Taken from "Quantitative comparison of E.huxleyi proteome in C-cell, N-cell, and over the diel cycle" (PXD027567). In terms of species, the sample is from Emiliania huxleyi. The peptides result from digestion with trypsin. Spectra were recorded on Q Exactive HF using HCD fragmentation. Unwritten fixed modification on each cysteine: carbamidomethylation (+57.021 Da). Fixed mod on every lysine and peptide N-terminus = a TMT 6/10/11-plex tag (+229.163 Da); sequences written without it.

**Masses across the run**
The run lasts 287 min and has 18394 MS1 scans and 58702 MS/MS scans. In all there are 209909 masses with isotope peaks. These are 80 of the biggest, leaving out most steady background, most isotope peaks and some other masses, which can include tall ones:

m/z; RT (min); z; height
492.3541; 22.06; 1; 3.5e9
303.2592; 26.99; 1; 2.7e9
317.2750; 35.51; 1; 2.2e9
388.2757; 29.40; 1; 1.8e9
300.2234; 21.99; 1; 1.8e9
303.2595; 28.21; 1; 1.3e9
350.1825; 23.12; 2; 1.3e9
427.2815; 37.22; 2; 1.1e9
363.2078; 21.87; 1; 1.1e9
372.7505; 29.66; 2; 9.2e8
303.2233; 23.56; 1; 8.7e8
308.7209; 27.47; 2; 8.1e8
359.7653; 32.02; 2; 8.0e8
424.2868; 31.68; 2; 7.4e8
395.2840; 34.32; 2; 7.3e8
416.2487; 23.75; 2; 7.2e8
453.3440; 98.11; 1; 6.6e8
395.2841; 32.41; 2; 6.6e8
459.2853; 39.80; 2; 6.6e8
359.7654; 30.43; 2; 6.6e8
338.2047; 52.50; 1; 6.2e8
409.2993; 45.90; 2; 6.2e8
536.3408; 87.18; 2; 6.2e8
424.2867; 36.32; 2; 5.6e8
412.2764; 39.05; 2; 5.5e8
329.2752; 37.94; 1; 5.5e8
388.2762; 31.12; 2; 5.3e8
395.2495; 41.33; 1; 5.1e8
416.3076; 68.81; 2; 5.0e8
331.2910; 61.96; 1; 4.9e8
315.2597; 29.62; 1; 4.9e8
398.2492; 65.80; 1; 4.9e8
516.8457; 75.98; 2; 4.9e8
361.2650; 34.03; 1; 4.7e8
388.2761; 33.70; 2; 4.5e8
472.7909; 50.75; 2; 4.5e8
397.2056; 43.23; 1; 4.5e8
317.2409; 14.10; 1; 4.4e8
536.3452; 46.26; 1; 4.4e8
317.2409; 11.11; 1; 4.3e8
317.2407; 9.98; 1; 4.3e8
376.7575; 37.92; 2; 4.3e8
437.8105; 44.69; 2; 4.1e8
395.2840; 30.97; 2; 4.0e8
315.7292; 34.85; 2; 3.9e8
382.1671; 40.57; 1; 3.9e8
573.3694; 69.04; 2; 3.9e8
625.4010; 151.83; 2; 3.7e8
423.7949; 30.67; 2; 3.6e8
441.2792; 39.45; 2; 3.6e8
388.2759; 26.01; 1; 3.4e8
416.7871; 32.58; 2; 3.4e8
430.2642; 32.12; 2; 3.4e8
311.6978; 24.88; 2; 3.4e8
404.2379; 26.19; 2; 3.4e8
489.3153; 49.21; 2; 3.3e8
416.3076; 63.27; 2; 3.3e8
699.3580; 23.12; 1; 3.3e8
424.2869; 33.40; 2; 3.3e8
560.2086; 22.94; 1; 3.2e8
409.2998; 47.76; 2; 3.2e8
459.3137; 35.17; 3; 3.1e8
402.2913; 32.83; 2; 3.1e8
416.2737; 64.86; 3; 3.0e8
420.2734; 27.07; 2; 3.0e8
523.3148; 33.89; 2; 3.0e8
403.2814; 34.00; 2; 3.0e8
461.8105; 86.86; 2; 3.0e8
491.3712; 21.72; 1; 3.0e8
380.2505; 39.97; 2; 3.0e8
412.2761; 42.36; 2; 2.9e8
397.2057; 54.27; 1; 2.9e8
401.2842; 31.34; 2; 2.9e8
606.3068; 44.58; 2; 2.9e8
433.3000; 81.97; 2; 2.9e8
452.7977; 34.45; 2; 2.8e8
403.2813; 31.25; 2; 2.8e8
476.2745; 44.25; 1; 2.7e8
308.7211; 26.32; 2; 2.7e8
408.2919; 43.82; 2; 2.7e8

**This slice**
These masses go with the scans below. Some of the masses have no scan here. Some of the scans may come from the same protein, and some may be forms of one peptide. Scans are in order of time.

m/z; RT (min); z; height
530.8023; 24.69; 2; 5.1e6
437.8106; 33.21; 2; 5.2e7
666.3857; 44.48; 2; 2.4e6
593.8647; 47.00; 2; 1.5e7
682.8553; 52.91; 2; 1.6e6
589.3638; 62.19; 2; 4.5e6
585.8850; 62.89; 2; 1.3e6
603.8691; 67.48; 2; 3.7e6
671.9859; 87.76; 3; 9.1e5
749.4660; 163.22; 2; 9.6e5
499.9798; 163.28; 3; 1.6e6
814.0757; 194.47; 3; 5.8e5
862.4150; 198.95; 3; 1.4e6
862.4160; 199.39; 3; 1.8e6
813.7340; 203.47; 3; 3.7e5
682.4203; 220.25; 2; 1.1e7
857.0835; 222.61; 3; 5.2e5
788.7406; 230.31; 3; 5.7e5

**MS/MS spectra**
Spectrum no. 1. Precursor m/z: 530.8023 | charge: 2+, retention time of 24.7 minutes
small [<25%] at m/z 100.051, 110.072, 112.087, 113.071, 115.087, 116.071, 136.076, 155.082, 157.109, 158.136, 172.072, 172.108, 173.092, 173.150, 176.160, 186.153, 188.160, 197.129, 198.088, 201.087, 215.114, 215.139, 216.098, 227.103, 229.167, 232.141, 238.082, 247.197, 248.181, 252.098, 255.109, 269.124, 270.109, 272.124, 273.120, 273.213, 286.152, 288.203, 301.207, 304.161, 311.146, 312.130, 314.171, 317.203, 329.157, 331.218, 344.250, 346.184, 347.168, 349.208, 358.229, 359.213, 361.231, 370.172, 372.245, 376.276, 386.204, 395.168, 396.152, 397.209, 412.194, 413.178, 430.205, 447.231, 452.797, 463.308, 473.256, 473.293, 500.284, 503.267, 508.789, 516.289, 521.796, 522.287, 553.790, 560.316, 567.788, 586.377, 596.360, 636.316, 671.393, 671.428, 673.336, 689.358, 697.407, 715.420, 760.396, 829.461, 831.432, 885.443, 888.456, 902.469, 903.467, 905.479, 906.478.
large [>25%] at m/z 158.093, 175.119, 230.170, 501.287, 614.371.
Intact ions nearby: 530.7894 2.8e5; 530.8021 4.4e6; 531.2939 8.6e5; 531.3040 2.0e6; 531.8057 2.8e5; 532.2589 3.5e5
Identified fragments: 175.119 y1; 232.141 y2; 346.184 y3; 447.231 y4; 560.316 y5; 689.358 y6; 760.396 y7; 301.207 b1; 372.245 b2; 501.287 b3; 614.371 b4; 715.420 b5; 829.461 b6; 157.109 y1-H2O; 158.093 y1-NH3; 215.114 y2-NH3; 329.157 y3-NH3; 430.205 y4-NH3; 596.360 b4-H2O; 697.407 b5-H2O; 273.213 a1; 344.250 a2; 473.293 a3; 586.377 a4; 521.796 parent-H2O(2+); 522.287 parent-NH3(2+); 172.072 int(NG); 173.092 int(AE-CO); 197.129 int(IT-H2O); 198.088 int(TN-H2O); 201.087 int(AE); 215.139 int(IT); 216.098 int(TN); 255.109 int(TNG-H2O); 273.120 int(TNG); 314.171 int(AEI); 386.204 int(ITNG); 112.087 Imm-R-NH3; 230.170 whole tag
Top hit: AAEITNGR - almost certain, 99%
From: Light harvesting protein (Lhcf47, R1DLJ5)

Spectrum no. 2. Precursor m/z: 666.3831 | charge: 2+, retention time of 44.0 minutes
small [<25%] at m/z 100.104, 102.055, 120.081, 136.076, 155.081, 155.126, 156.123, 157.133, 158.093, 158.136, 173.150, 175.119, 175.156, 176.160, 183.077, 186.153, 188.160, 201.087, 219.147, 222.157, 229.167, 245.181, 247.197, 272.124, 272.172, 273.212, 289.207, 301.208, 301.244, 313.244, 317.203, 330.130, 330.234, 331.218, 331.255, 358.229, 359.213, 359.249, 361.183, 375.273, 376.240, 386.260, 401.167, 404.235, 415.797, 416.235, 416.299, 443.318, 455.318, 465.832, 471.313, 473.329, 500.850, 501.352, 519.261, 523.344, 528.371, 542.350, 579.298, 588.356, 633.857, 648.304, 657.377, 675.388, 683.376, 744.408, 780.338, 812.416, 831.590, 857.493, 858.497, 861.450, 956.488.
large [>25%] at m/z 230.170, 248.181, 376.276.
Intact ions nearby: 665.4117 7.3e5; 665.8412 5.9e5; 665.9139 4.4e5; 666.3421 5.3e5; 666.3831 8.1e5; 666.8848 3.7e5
Identified fragments: 376.276 y1; 588.356 y3; 675.388 y4; 861.450 y6; 358.229 b1; 471.313 b2; 542.350 b3; 657.377 b4; 744.408 b5; 956.488 b7; 359.249 y1-NH3; 330.234 a1; 443.318 a2; 230.170 whole tag
Top hit: QLADSPDK - almost certain, 98%
From: Light harvesting protein (Lhcf47, R1DLJ5)

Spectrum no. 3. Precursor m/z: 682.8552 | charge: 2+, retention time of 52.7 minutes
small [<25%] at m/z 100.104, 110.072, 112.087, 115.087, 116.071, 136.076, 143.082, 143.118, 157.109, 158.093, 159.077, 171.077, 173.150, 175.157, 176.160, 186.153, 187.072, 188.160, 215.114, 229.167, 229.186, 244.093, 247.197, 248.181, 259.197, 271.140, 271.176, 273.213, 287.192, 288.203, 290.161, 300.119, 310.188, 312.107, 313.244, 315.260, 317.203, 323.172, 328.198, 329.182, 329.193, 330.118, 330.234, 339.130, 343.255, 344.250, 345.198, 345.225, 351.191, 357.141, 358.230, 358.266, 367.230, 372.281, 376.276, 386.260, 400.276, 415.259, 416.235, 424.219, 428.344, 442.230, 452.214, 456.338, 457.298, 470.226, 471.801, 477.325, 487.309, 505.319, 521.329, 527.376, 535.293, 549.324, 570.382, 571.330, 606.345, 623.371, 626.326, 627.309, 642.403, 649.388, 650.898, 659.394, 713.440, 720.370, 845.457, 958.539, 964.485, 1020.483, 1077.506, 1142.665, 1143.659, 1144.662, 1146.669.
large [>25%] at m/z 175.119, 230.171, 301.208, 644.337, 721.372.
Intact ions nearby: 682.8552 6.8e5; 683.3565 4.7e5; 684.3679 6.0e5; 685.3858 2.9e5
Identified fragments: 175.119 y1; 288.203 y2; 345.225 y3; 644.337 y6; 287.192 b1; 386.260 b2; 549.324 b3; 606.345 b4; 721.372 b5; 1020.483 b8; 1077.506 b9; 157.109 y1-H2O; 158.093 y1-NH3; 271.176 y2-NH3; 328.198 y3-NH3; 626.326 y6-H2O; 627.309 y6-NH3; 259.197 a1; 358.266 a2; 521.329 a3; 244.093 int(GEG); 300.119 int(P(+15.99)GE); 357.141 int(P(+15.99)GEG); 470.226 int(P(+15.99)GEGI); 112.087 Imm-R-NH3; 136.076 Imm-Y; 230.171 whole tag
Top hit: GVYGDP(+15.99)GEGIR - more likely than not, 70%
From: Glucosylceramidase (EHUX00137_LOCUS37853, A0A7S3TGI6), if the peptide is right

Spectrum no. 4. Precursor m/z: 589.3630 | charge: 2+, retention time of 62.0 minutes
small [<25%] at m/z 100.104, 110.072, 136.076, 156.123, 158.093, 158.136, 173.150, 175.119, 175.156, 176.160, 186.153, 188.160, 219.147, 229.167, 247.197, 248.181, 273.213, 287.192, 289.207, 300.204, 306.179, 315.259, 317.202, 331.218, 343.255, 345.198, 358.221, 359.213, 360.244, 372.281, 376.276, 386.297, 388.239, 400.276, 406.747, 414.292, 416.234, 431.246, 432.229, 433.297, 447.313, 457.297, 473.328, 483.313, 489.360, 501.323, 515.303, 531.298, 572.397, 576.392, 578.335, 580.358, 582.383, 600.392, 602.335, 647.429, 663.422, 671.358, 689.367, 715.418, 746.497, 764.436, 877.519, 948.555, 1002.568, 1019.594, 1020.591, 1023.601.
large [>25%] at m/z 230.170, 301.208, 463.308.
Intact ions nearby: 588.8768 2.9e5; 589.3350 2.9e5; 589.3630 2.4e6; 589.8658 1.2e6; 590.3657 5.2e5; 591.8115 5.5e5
Identified fragments: 376.276 y1; 463.308 y2; 578.335 y3; 764.436 y5; 877.519 y6; 301.208 b1; 414.292 b2; 501.323 b3; 600.392 b4; 715.418 b5; 483.313 b3-H2O; 582.383 b4-H2O; 273.213 a1; 386.297 a2; 473.328 a3; 572.397 a4; 580.358 parent-H2O(2+); 230.170 whole tag
Top hit: AISVDSK - highly likely, 85%
From: Glucosylceramidase (EHUX00137_LOCUS37853, A0A7S3TGI6)

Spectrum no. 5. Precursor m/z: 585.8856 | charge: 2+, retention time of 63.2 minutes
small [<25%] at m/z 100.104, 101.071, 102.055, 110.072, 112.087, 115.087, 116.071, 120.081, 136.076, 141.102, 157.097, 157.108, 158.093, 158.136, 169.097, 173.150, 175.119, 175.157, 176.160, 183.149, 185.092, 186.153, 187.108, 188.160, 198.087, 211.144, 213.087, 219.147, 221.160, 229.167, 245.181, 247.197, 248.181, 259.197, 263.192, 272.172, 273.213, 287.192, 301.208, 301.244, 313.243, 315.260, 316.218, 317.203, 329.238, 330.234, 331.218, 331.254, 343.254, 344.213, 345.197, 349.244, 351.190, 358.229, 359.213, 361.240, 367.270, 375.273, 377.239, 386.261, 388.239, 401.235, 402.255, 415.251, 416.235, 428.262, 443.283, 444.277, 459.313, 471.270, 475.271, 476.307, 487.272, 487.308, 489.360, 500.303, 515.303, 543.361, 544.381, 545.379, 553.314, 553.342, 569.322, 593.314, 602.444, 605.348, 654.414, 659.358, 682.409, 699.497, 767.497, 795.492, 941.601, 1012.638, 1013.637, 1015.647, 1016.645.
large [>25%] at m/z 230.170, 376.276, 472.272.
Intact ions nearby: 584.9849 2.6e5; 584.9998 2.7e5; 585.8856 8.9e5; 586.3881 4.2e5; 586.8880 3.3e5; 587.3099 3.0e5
Identified fragments: 376.276 y1; 489.360 y2; 602.444 y3; 699.497 y4; 287.192 b1; 344.213 b2; 472.272 b3; 569.322 b4; 682.409 b5; 795.492 b6; 259.197 a1; 316.218 a2; 444.277 a3; 654.414 a5; 767.497 a6; 101.071 Imm-Q; 230.170 whole tag
Top hit: GGQPLIK - almost certain, 98%
From: Glucosylceramidase (EHUX00137_LOCUS37853, A0A7S3TGI6)

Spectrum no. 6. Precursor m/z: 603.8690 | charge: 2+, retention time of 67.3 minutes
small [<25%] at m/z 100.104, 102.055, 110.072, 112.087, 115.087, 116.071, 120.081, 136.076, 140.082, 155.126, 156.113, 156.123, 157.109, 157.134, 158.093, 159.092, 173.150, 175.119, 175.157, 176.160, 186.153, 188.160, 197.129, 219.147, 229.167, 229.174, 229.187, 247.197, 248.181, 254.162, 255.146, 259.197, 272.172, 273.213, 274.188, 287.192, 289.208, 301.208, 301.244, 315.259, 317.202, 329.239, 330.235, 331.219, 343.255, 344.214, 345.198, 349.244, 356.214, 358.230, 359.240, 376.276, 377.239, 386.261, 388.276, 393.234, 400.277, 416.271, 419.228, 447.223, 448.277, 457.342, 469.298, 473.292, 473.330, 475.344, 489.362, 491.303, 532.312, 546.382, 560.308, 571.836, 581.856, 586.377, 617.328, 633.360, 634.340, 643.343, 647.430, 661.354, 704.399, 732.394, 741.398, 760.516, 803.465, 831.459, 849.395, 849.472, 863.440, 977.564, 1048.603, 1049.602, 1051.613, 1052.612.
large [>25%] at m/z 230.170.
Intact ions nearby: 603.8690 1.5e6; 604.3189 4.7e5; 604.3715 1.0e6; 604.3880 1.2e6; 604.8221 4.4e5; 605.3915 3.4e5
Identified fragments: 376.276 y1; 475.344 y2; 546.382 y3; 647.430 y4; 760.516 y5; 287.192 b1; 447.223 b2; 560.308 b3; 661.354 b4; 732.394 b5; 831.459 b6; 643.343 b4-H2O; 259.197 a1; 419.228 a2; 532.312 a3; 633.360 a4; 704.399 a5; 803.465 a6; 230.170 whole tag
Top hit: GCLTAVK - highly likely, 85%
From: Glucosylceramidase (EHUX00137_LOCUS37853, A0A7S3TGI6)

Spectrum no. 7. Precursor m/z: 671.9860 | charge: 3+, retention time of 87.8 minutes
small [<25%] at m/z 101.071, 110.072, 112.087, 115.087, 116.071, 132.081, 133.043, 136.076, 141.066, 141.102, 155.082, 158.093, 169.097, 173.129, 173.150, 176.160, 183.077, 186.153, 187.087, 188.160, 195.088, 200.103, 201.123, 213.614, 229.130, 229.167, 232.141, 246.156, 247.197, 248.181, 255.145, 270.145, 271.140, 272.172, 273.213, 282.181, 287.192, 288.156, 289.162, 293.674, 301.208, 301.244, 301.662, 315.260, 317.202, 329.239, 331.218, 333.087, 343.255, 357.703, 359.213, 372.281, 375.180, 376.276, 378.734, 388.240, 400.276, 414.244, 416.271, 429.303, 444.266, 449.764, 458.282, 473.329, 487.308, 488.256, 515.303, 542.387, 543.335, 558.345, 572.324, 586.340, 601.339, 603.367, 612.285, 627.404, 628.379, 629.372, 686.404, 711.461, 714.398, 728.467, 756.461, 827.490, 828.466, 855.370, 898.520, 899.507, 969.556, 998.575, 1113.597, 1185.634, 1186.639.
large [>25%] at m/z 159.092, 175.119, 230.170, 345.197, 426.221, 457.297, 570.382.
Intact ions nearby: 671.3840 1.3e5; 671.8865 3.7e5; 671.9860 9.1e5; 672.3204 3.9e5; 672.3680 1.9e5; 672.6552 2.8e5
Identified fragments: 175.119 y1; 232.141 y2; 289.162 y3; 426.221 y4; 213.614 y4(2+); 612.285 y6; 855.370 y9; 329.239 b1; 457.297 b2; 570.382 b3; 756.461 b4; 827.490 b5; 158.093 y1-NH3; 301.244 a1; 429.303 a2; 542.387 a3; 728.467 a4; 333.087 int(CGD); 101.071 Imm-Q; 110.072 Imm-H; 112.087 Imm-R-NH3; 133.043 Imm-C(cam); 159.092 Imm-W; 230.170 whole tag
Top hit: VQLWACGDGGEADHGGR - almost certain, 99%
From: Glucosylceramidase (EHUX00137_LOCUS37853, A0A7S3TGI6)
Probable second peptide in the scan: DVAAQIAAQAR [z=2] - 246.156 y2; 444.266 b2; 515.303 b3; 586.340 b4; 629.372 y6; 714.398 b5; 828.466 y8; 898.520 b7; 899.507 y9; 969.556 b8; 998.575 y10

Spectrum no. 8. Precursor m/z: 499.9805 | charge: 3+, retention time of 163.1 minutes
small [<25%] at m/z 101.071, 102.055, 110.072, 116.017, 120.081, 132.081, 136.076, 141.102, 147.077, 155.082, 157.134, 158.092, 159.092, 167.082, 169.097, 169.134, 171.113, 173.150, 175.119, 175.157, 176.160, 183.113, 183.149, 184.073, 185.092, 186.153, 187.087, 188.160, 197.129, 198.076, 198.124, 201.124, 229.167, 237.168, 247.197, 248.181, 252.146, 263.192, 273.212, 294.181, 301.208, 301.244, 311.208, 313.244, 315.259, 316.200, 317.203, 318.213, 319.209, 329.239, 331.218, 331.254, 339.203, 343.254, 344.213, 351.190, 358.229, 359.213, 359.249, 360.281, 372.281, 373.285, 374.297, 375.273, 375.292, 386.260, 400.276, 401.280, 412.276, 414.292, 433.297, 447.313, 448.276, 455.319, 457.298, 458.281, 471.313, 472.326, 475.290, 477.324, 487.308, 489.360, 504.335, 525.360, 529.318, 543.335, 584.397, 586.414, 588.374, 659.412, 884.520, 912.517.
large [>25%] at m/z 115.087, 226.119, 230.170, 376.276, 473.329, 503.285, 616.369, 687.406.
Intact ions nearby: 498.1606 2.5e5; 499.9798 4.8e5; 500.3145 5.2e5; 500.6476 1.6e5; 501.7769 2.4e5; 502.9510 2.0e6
Identified fragments: 376.276 y1; 473.329 y2; 237.168 y2(2+); 586.414 y3; 343.254 b1; 503.285 b2; 616.369 b3; 687.406 b4; 912.517 b6; 359.249 y1-NH3; 455.319 y2-H2O; 315.259 a1; 475.290 a2; 588.374 a3; 659.412 a4; 884.520 a6; 141.102 int(AP-CO); 169.097 int(AP); 198.124 int(PQ-CO); 226.119 int(PQ); 339.203 int(PQI); 101.071 Imm-Q; 230.170 whole tag
Top hit: LCLAPQIPK - almost certain, 99%
From: Glucosylceramidase (EHUX00137_LOCUS37853, A0A7S3TGI6)

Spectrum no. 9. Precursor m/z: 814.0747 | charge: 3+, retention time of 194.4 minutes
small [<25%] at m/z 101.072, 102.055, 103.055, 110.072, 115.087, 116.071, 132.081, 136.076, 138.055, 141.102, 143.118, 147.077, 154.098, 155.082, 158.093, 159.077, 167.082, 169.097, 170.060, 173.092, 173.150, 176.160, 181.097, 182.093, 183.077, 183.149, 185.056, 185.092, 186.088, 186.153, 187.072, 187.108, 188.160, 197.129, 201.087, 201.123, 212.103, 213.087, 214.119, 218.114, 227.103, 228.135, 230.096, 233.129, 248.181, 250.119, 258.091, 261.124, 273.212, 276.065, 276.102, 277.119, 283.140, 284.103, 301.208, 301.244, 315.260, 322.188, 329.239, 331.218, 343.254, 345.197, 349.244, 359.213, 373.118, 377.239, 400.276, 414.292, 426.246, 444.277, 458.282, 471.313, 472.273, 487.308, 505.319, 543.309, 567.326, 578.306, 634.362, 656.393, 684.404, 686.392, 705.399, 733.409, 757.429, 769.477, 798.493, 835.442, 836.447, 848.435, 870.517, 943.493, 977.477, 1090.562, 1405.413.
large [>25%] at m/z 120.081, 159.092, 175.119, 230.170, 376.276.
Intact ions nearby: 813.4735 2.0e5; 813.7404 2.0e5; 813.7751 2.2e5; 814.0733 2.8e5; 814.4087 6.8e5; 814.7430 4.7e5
Identified fragments: 175.119 y1; 322.188 y2; 578.306 y4; 835.442 y7; 472.273 b3; 543.309 b4; 656.393 b5; 769.477 b6; 158.093 y1-NH3; 444.277 a3; 101.072 Imm-Q; 102.055 Imm-E; 120.081 Imm-F; 230.170 whole tag; 836.447 y7+i
Top hit: NGAALLFEPCDADSAVQQFR selected as M+2 - more likely than not, 65%
From: Glucosylceramidase (EHUX00137_LOCUS37853, A0A7S3TGI6), if the peptide is right

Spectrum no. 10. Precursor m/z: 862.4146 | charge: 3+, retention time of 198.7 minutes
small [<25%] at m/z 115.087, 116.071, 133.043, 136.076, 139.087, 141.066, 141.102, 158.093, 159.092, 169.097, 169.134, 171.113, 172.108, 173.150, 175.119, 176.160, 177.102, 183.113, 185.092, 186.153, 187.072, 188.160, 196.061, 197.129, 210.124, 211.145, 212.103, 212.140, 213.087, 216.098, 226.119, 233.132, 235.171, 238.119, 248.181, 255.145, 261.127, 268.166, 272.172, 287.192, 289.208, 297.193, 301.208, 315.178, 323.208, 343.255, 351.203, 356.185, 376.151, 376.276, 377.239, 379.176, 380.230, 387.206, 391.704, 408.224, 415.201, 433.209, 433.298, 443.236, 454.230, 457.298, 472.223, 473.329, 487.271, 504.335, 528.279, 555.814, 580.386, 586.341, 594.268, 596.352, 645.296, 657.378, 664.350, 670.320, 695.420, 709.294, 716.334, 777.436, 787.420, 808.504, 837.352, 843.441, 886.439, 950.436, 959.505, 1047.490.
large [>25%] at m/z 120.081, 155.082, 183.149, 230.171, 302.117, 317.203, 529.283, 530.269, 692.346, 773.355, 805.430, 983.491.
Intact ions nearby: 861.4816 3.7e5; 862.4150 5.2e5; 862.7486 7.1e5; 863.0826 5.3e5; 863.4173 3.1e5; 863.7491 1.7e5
Identified fragments: 175.119 y1; 379.176 y3; 594.268 y5; 709.294 y6; 837.352 y8; 950.436 y9; 1047.490 y10; 317.203 b1; 529.283 b3; 692.346 b4; 805.430 b5; 959.505 b7; 158.093 y1-NH3; 315.178 y3-CH4SO; 443.236 y4-CH4SO; 530.269 y5-CH4SO; 645.296 y6-CH4SO; 716.334 y7-CH4SO; 773.355 y8-CH4SO; 886.439 y9-CH4SO; 983.491 y10-CH4SO; 787.420 b5-H2O; 289.208 a1; 664.350 a4; 777.436 a5; 268.166 int(LPG); 302.117 int(PGM(+15.99)); 376.151 int(PDY); 415.201 int(LPGM(+15.99)); 433.209 int(LGFD); 454.230 int(PLGAD); 472.223 int(PGM(+15.99)LG); 120.081 Imm-F; 136.076 Imm-Y; 230.171 whole tag
Top hit: SPDYLPGM(+15.99)LGFDPLGADSQGM(+15.99)R - almost certain, 99%
From: Light harvesting protein (Lhcf47, R1DLJ5)

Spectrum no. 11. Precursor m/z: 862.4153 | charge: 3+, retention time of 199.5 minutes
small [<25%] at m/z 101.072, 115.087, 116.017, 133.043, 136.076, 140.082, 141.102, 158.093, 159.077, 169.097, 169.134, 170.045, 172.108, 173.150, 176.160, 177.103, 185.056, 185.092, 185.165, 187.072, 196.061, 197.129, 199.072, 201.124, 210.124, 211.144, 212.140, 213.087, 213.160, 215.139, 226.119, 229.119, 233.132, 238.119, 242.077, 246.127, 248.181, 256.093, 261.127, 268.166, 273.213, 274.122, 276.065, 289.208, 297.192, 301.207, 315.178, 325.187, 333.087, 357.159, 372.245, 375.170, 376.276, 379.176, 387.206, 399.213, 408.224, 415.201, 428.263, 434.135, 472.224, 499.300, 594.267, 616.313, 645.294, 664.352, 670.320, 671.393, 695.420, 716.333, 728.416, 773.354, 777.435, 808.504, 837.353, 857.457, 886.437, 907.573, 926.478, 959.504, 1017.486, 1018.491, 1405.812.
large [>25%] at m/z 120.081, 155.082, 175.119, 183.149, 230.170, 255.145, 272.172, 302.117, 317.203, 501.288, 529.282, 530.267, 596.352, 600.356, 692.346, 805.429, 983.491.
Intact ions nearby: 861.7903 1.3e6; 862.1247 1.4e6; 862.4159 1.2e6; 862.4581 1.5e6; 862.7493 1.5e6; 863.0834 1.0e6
Same precursor as scan 10. Shared peaks include scan 10's b3, b4, b5, b7, y1, y3, y5 and y8.
Identified fragments: 175.119 y1; 379.176 y3; 594.267 y5; 837.353 y8; 317.203 b1; 529.282 b3; 692.346 b4; 805.429 b5; 959.504 b7; 158.093 y1-NH3; 315.178 y3-CH4SO; 530.267 y5-CH4SO; 645.294 y6-CH4SO; 716.333 y7-CH4SO; 773.354 y8-CH4SO; 886.437 y9-CH4SO; 983.491 y10-CH4SO; 289.208 a1; 501.288 a3; 664.352 a4; 777.435 a5; 268.166 int(LPG); 302.117 int(PGM(+15.99)); 375.170 int(GM(+15.99)LG); 415.201 int(LPGM(+15.99)); 472.224 int(PGM(+15.99)LG); 101.072 Imm-Q; 120.081 Imm-F; 136.076 Imm-Y; 230.170 whole tag
Top hit: SPDYLPGM(+15.99)LGFDPLGADSQGM(+15.99)R - highly likely, 90%
From: Light harvesting protein (Lhcf47, R1DLJ5)
Probable second peptide in the scan: AAEVAGECLTGCDLVLVPAGVPR [z=3] - 272.172 y2; 372.245 b2; 428.263 y4; 499.300 y5; 596.352 y6; 600.356 b4; 671.393 b5; 695.420 y7; 728.416 b6; 808.504 y8; 857.457 b7; 907.573 y9; 1017.486 b8

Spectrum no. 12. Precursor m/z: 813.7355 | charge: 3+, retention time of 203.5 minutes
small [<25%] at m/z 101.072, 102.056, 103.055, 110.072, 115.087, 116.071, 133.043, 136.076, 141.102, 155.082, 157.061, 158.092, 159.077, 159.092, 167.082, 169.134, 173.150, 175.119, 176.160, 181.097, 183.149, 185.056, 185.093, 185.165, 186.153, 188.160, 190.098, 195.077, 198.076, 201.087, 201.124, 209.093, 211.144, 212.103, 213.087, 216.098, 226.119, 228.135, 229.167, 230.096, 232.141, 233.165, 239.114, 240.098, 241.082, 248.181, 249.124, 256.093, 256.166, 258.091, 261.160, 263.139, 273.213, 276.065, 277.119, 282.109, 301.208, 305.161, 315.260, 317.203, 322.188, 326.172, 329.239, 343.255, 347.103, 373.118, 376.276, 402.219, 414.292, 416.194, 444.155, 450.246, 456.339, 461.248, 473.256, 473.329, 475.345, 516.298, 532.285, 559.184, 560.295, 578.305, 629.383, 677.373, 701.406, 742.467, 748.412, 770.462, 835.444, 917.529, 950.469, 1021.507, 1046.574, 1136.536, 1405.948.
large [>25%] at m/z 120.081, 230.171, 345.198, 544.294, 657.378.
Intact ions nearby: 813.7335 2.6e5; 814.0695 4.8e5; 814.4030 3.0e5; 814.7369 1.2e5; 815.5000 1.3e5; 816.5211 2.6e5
Identified fragments: 175.119 y1; 322.188 y2; 450.246 y3; 578.305 y4; 677.373 y5; 748.412 y6; 835.444 y7; 950.469 y8; 1021.507 y9; 1136.536 y10; 345.198 b1; 402.219 b2; 473.256 b3; 544.294 b4; 657.378 b5; 770.462 b6; 917.529 b7; 1046.574 b8; 158.092 y1-NH3; 305.161 y2-NH3; 560.295 y4-H2O; 317.203 a1; 516.298 a4; 629.383 a5; 742.467 a6; 159.077 int(SA); 228.135 int(VQ); 230.096 int(PC-CO); 233.165 int(LF-CO); 249.124 int(FE-CO); 256.166 int(AAL); 258.091 int(PC); 261.160 int(LF); 276.065 int(CD); 277.119 int(FE); 347.103 int(CDA); 373.118 int(PCD); 444.155 int(PCDA); 559.184 int(PCDAD); 101.072 Imm-Q; 102.056 Imm-E; 120.081 Imm-F; 133.043 Imm-C(cam); 230.171 whole tag
Top hit: N(+0.98)GAALLFEPCDADSAVQQFR - almost certain, 99%
From: Glucosylceramidase (EHUX00137_LOCUS37853, A0A7S3TGI6)

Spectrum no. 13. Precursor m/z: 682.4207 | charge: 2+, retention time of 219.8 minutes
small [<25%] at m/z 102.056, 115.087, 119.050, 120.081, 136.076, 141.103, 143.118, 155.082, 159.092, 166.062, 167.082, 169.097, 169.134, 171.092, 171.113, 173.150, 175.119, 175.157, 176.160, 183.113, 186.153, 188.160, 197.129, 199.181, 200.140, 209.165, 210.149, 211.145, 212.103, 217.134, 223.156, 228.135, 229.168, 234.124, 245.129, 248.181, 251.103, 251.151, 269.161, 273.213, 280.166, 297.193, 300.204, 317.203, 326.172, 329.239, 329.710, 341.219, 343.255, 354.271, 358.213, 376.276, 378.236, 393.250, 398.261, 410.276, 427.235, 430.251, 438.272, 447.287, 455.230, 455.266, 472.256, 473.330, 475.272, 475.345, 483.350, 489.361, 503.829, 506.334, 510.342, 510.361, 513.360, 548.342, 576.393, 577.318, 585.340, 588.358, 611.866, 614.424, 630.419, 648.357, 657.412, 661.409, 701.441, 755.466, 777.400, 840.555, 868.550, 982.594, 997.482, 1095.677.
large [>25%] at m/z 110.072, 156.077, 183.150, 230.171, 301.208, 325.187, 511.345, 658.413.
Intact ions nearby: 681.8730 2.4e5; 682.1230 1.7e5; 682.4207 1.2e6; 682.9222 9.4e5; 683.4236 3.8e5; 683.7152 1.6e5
Identified fragments: 156.077 y1; 269.161 y2; 301.208 b1; 398.261 b2; 511.345 b3; 658.413 b4; 755.466 b5; 868.550 b6; 982.594 b7; 1095.677 b8; 251.151 y2-H2O; 273.213 a1; 483.350 a3; 630.419 a4; 840.555 a6; 183.150 int(PI-CO); 200.140 int(IN-CO); 211.145 int(PI); 217.134 int(FP-CO); 228.135 int(IN); 245.129 int(FP); 325.187 int(PIN); 341.219 int(INL); 358.213 int(PIF); 438.272 int(PINL); 455.266 int(PIFP); 472.256 int(FPIN); 110.072 Imm-H; 120.081 Imm-F; 230.171 whole tag
Top hit: APIFPINLLH - almost certain, 99%
From: Light harvesting protein (Lhcf47, R1DLJ5)

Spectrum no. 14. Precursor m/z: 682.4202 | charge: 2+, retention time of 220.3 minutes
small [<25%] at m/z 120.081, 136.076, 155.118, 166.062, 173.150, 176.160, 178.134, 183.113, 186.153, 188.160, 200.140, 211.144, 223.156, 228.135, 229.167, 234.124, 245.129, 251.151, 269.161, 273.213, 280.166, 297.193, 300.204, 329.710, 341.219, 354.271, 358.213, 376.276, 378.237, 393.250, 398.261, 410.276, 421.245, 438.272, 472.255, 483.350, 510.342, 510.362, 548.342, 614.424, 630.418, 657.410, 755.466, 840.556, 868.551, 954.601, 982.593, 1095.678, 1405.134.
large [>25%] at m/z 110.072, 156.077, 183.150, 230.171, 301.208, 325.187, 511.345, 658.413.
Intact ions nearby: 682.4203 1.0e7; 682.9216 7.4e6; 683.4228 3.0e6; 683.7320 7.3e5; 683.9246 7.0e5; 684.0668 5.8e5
Same precursor as scan 13. Recurring here: that scan's b3, b4, b5, b6, b7, b8, y1 and y2.
Identified fragments: 156.077 y1; 269.161 y2; 301.208 b1; 398.261 b2; 511.345 b3; 658.413 b4; 755.466 b5; 868.551 b6; 982.593 b7; 1095.678 b8; 251.151 y2-H2O; 273.213 a1; 483.350 a3; 630.418 a4; 840.556 a6; 954.601 a7; 183.150 int(PI-CO); 200.140 int(IN-CO); 211.144 int(PI); 228.135 int(IN); 245.129 int(FP); 325.187 int(PIN); 341.219 int(INL); 358.213 int(PIF); 438.272 int(PINL); 472.255 int(FPIN); 110.072 Imm-H; 120.081 Imm-F; 230.171 whole tag
Top hit: APIFPINLLH - almost certain, 99%
From: Light harvesting protein (Lhcf47, R1DLJ5)

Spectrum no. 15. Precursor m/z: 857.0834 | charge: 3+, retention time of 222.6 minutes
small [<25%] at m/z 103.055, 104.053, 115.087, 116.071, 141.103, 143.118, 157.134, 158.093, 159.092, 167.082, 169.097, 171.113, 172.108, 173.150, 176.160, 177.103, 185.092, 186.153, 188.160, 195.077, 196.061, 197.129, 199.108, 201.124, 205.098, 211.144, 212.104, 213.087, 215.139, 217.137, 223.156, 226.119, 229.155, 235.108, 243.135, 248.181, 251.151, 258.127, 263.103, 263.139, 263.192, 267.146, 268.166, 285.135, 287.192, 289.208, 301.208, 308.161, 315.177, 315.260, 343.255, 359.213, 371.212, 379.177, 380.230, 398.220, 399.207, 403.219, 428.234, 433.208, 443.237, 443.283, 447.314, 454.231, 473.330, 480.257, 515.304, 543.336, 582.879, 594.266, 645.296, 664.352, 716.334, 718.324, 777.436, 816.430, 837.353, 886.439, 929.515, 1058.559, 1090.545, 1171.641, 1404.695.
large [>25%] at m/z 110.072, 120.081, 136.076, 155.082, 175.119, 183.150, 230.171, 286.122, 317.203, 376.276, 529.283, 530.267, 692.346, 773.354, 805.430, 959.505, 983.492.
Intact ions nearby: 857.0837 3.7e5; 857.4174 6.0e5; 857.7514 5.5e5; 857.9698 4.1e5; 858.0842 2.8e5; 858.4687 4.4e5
Compared with scan 10, this peptide measures about 15.99 Da lighter. Recurring here: scan 10's b3, b4, b5, b7, y1, y3, y5 and y8.
Identified fragments: 175.119 y1; 379.177 y3; 594.266 y5; 837.353 y8; 317.203 b1; 529.283 b3; 692.346 b4; 805.430 b5; 959.505 b7; 1090.545 b8; 158.093 y1-NH3; 315.177 y3-CH4SO; 443.237 y4-CH4SO; 530.267 y5-CH4SO; 645.296 y6-CH4SO; 716.334 y7-CH4SO; 773.354 y8-CH4SO; 886.439 y9-CH4SO; 983.492 y10-CH4SO; 289.208 a1; 664.352 a4; 777.436 a5; 268.166 int(LPG); 286.122 int(PGM); 399.207 int(LPGM); 433.208 int(LGFD); 454.231 int(PLGAD); 104.053 Imm-M; 120.081 Imm-F; 136.076 Imm-Y; 230.171 whole tag
Top hit: SPDYLPGMLGFDPLGADSQGM(+15.99)R - highly likely, 90%
From: Light harvesting protein (Lhcf47, R1DLJ5)

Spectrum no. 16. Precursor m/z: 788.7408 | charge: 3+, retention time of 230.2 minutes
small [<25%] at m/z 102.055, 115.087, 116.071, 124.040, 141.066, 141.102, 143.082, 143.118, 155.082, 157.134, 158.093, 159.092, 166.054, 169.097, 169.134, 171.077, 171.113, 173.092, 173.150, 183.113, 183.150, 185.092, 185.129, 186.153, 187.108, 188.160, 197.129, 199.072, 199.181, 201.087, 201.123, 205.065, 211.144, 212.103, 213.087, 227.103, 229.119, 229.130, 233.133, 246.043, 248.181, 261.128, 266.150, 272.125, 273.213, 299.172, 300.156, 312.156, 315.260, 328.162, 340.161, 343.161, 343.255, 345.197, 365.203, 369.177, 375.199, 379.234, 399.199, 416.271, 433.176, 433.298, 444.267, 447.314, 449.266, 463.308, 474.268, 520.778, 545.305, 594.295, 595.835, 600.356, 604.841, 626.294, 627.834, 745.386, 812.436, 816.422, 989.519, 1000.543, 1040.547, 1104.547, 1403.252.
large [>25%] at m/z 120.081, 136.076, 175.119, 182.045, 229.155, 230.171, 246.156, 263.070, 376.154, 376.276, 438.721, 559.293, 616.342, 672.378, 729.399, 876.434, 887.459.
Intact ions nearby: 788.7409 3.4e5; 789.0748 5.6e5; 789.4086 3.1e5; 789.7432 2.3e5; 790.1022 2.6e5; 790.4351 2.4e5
Identified fragments: 175.119 y1; 246.156 y2; 375.199 y3; 474.268 y4; 545.305 y5; 616.342 y6; 745.386 y7; 816.422 y8; 887.459 y9; 1000.543 y10; 345.197 b1; 444.267 b2; 559.293 b3; 672.378 b4; 729.399 b5; 876.434 b6; 989.519 b7; 1104.547 b8; 158.093 y1-NH3; 229.130 y2-NH3; 812.436 b6-CH4SO; 1040.547 b8-CH4SO; 416.271 a2; 272.125 int(AAE); 300.156 int(AVE); 343.161 int(AAEA); 376.154 int(M(+15.99)ID); 433.176 int(DLGM(+15.99)); 102.055 Imm-E; 230.171 whole tag
Top hit: DVDLGM(+15.99)IDM(+15.99)ILAAEAAVEAR - almost certain, 99%
From: Glucosylceramidase (EHUX00137_LOCUS37853, A0A7S3TGI6)

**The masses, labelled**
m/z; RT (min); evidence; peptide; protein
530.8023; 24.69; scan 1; AAEITNGR; Lhcf47
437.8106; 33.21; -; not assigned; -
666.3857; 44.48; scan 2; QLADSPDK; Lhcf47
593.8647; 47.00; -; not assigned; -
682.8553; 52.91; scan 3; GVYGDP(+15.99)GEGIR (uncertain); Glucosylceramidase (A0A7S3TGI6), if the peptide is right
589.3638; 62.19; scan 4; AISVDSK; Glucosylceramidase (A0A7S3TGI6)
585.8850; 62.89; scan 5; GGQPLIK; Glucosylceramidase (A0A7S3TGI6)
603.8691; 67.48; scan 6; GCLTAVK; Glucosylceramidase (A0A7S3TGI6)
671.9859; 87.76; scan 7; VQLWACGDGGEADHGGR; Glucosylceramidase (A0A7S3TGI6)
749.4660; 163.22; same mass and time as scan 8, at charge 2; LCLAPQIPK; Glucosylceramidase (A0A7S3TGI6)
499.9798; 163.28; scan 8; LCLAPQIPK; Glucosylceramidase (A0A7S3TGI6)
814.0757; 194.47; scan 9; NGAALLFEPCDADSAVQQFR selected as M+2 (uncertain); Glucosylceramidase (A0A7S3TGI6), if the peptide is right
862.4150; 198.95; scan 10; SPDYLPGM(+15.99)LGFDPLGADSQGM(+15.99)R; Lhcf47
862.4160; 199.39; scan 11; SPDYLPGM(+15.99)LGFDPLGADSQGM(+15.99)R; Lhcf47
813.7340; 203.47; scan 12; N(+0.98)GAALLFEPCDADSAVQQFR; Glucosylceramidase (A0A7S3TGI6)
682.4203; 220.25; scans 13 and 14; APIFPINLLH; Lhcf47
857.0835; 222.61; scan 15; SPDYLPGMLGFDPLGADSQGM(+15.99)R; Lhcf47
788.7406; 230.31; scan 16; DVDLGM(+15.99)IDM(+15.99)ILAAEAAVEAR; Glucosylceramidase (A0A7S3TGI6)

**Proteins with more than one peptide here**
- Scans 1, 2, 10, 11, 13, 14 and 15: 4 peptides of Light harvesting protein (Lhcf47, R1DLJ5). These scans cover residues 87-94, 177-206 and 224-233 of its 233 residues.
- Scans 4, 5, 6, 7, 8, 12 and 16: 7 peptides of Glucosylceramidase (EHUX00137_LOCUS37853, A0A7S3TGI6). These scans cover residues 61-67, 152-171, 427-433, 474-493, 541-557, 589-595 and 652-660 of its 853 residues. Scans 3 and 9 may belong here too.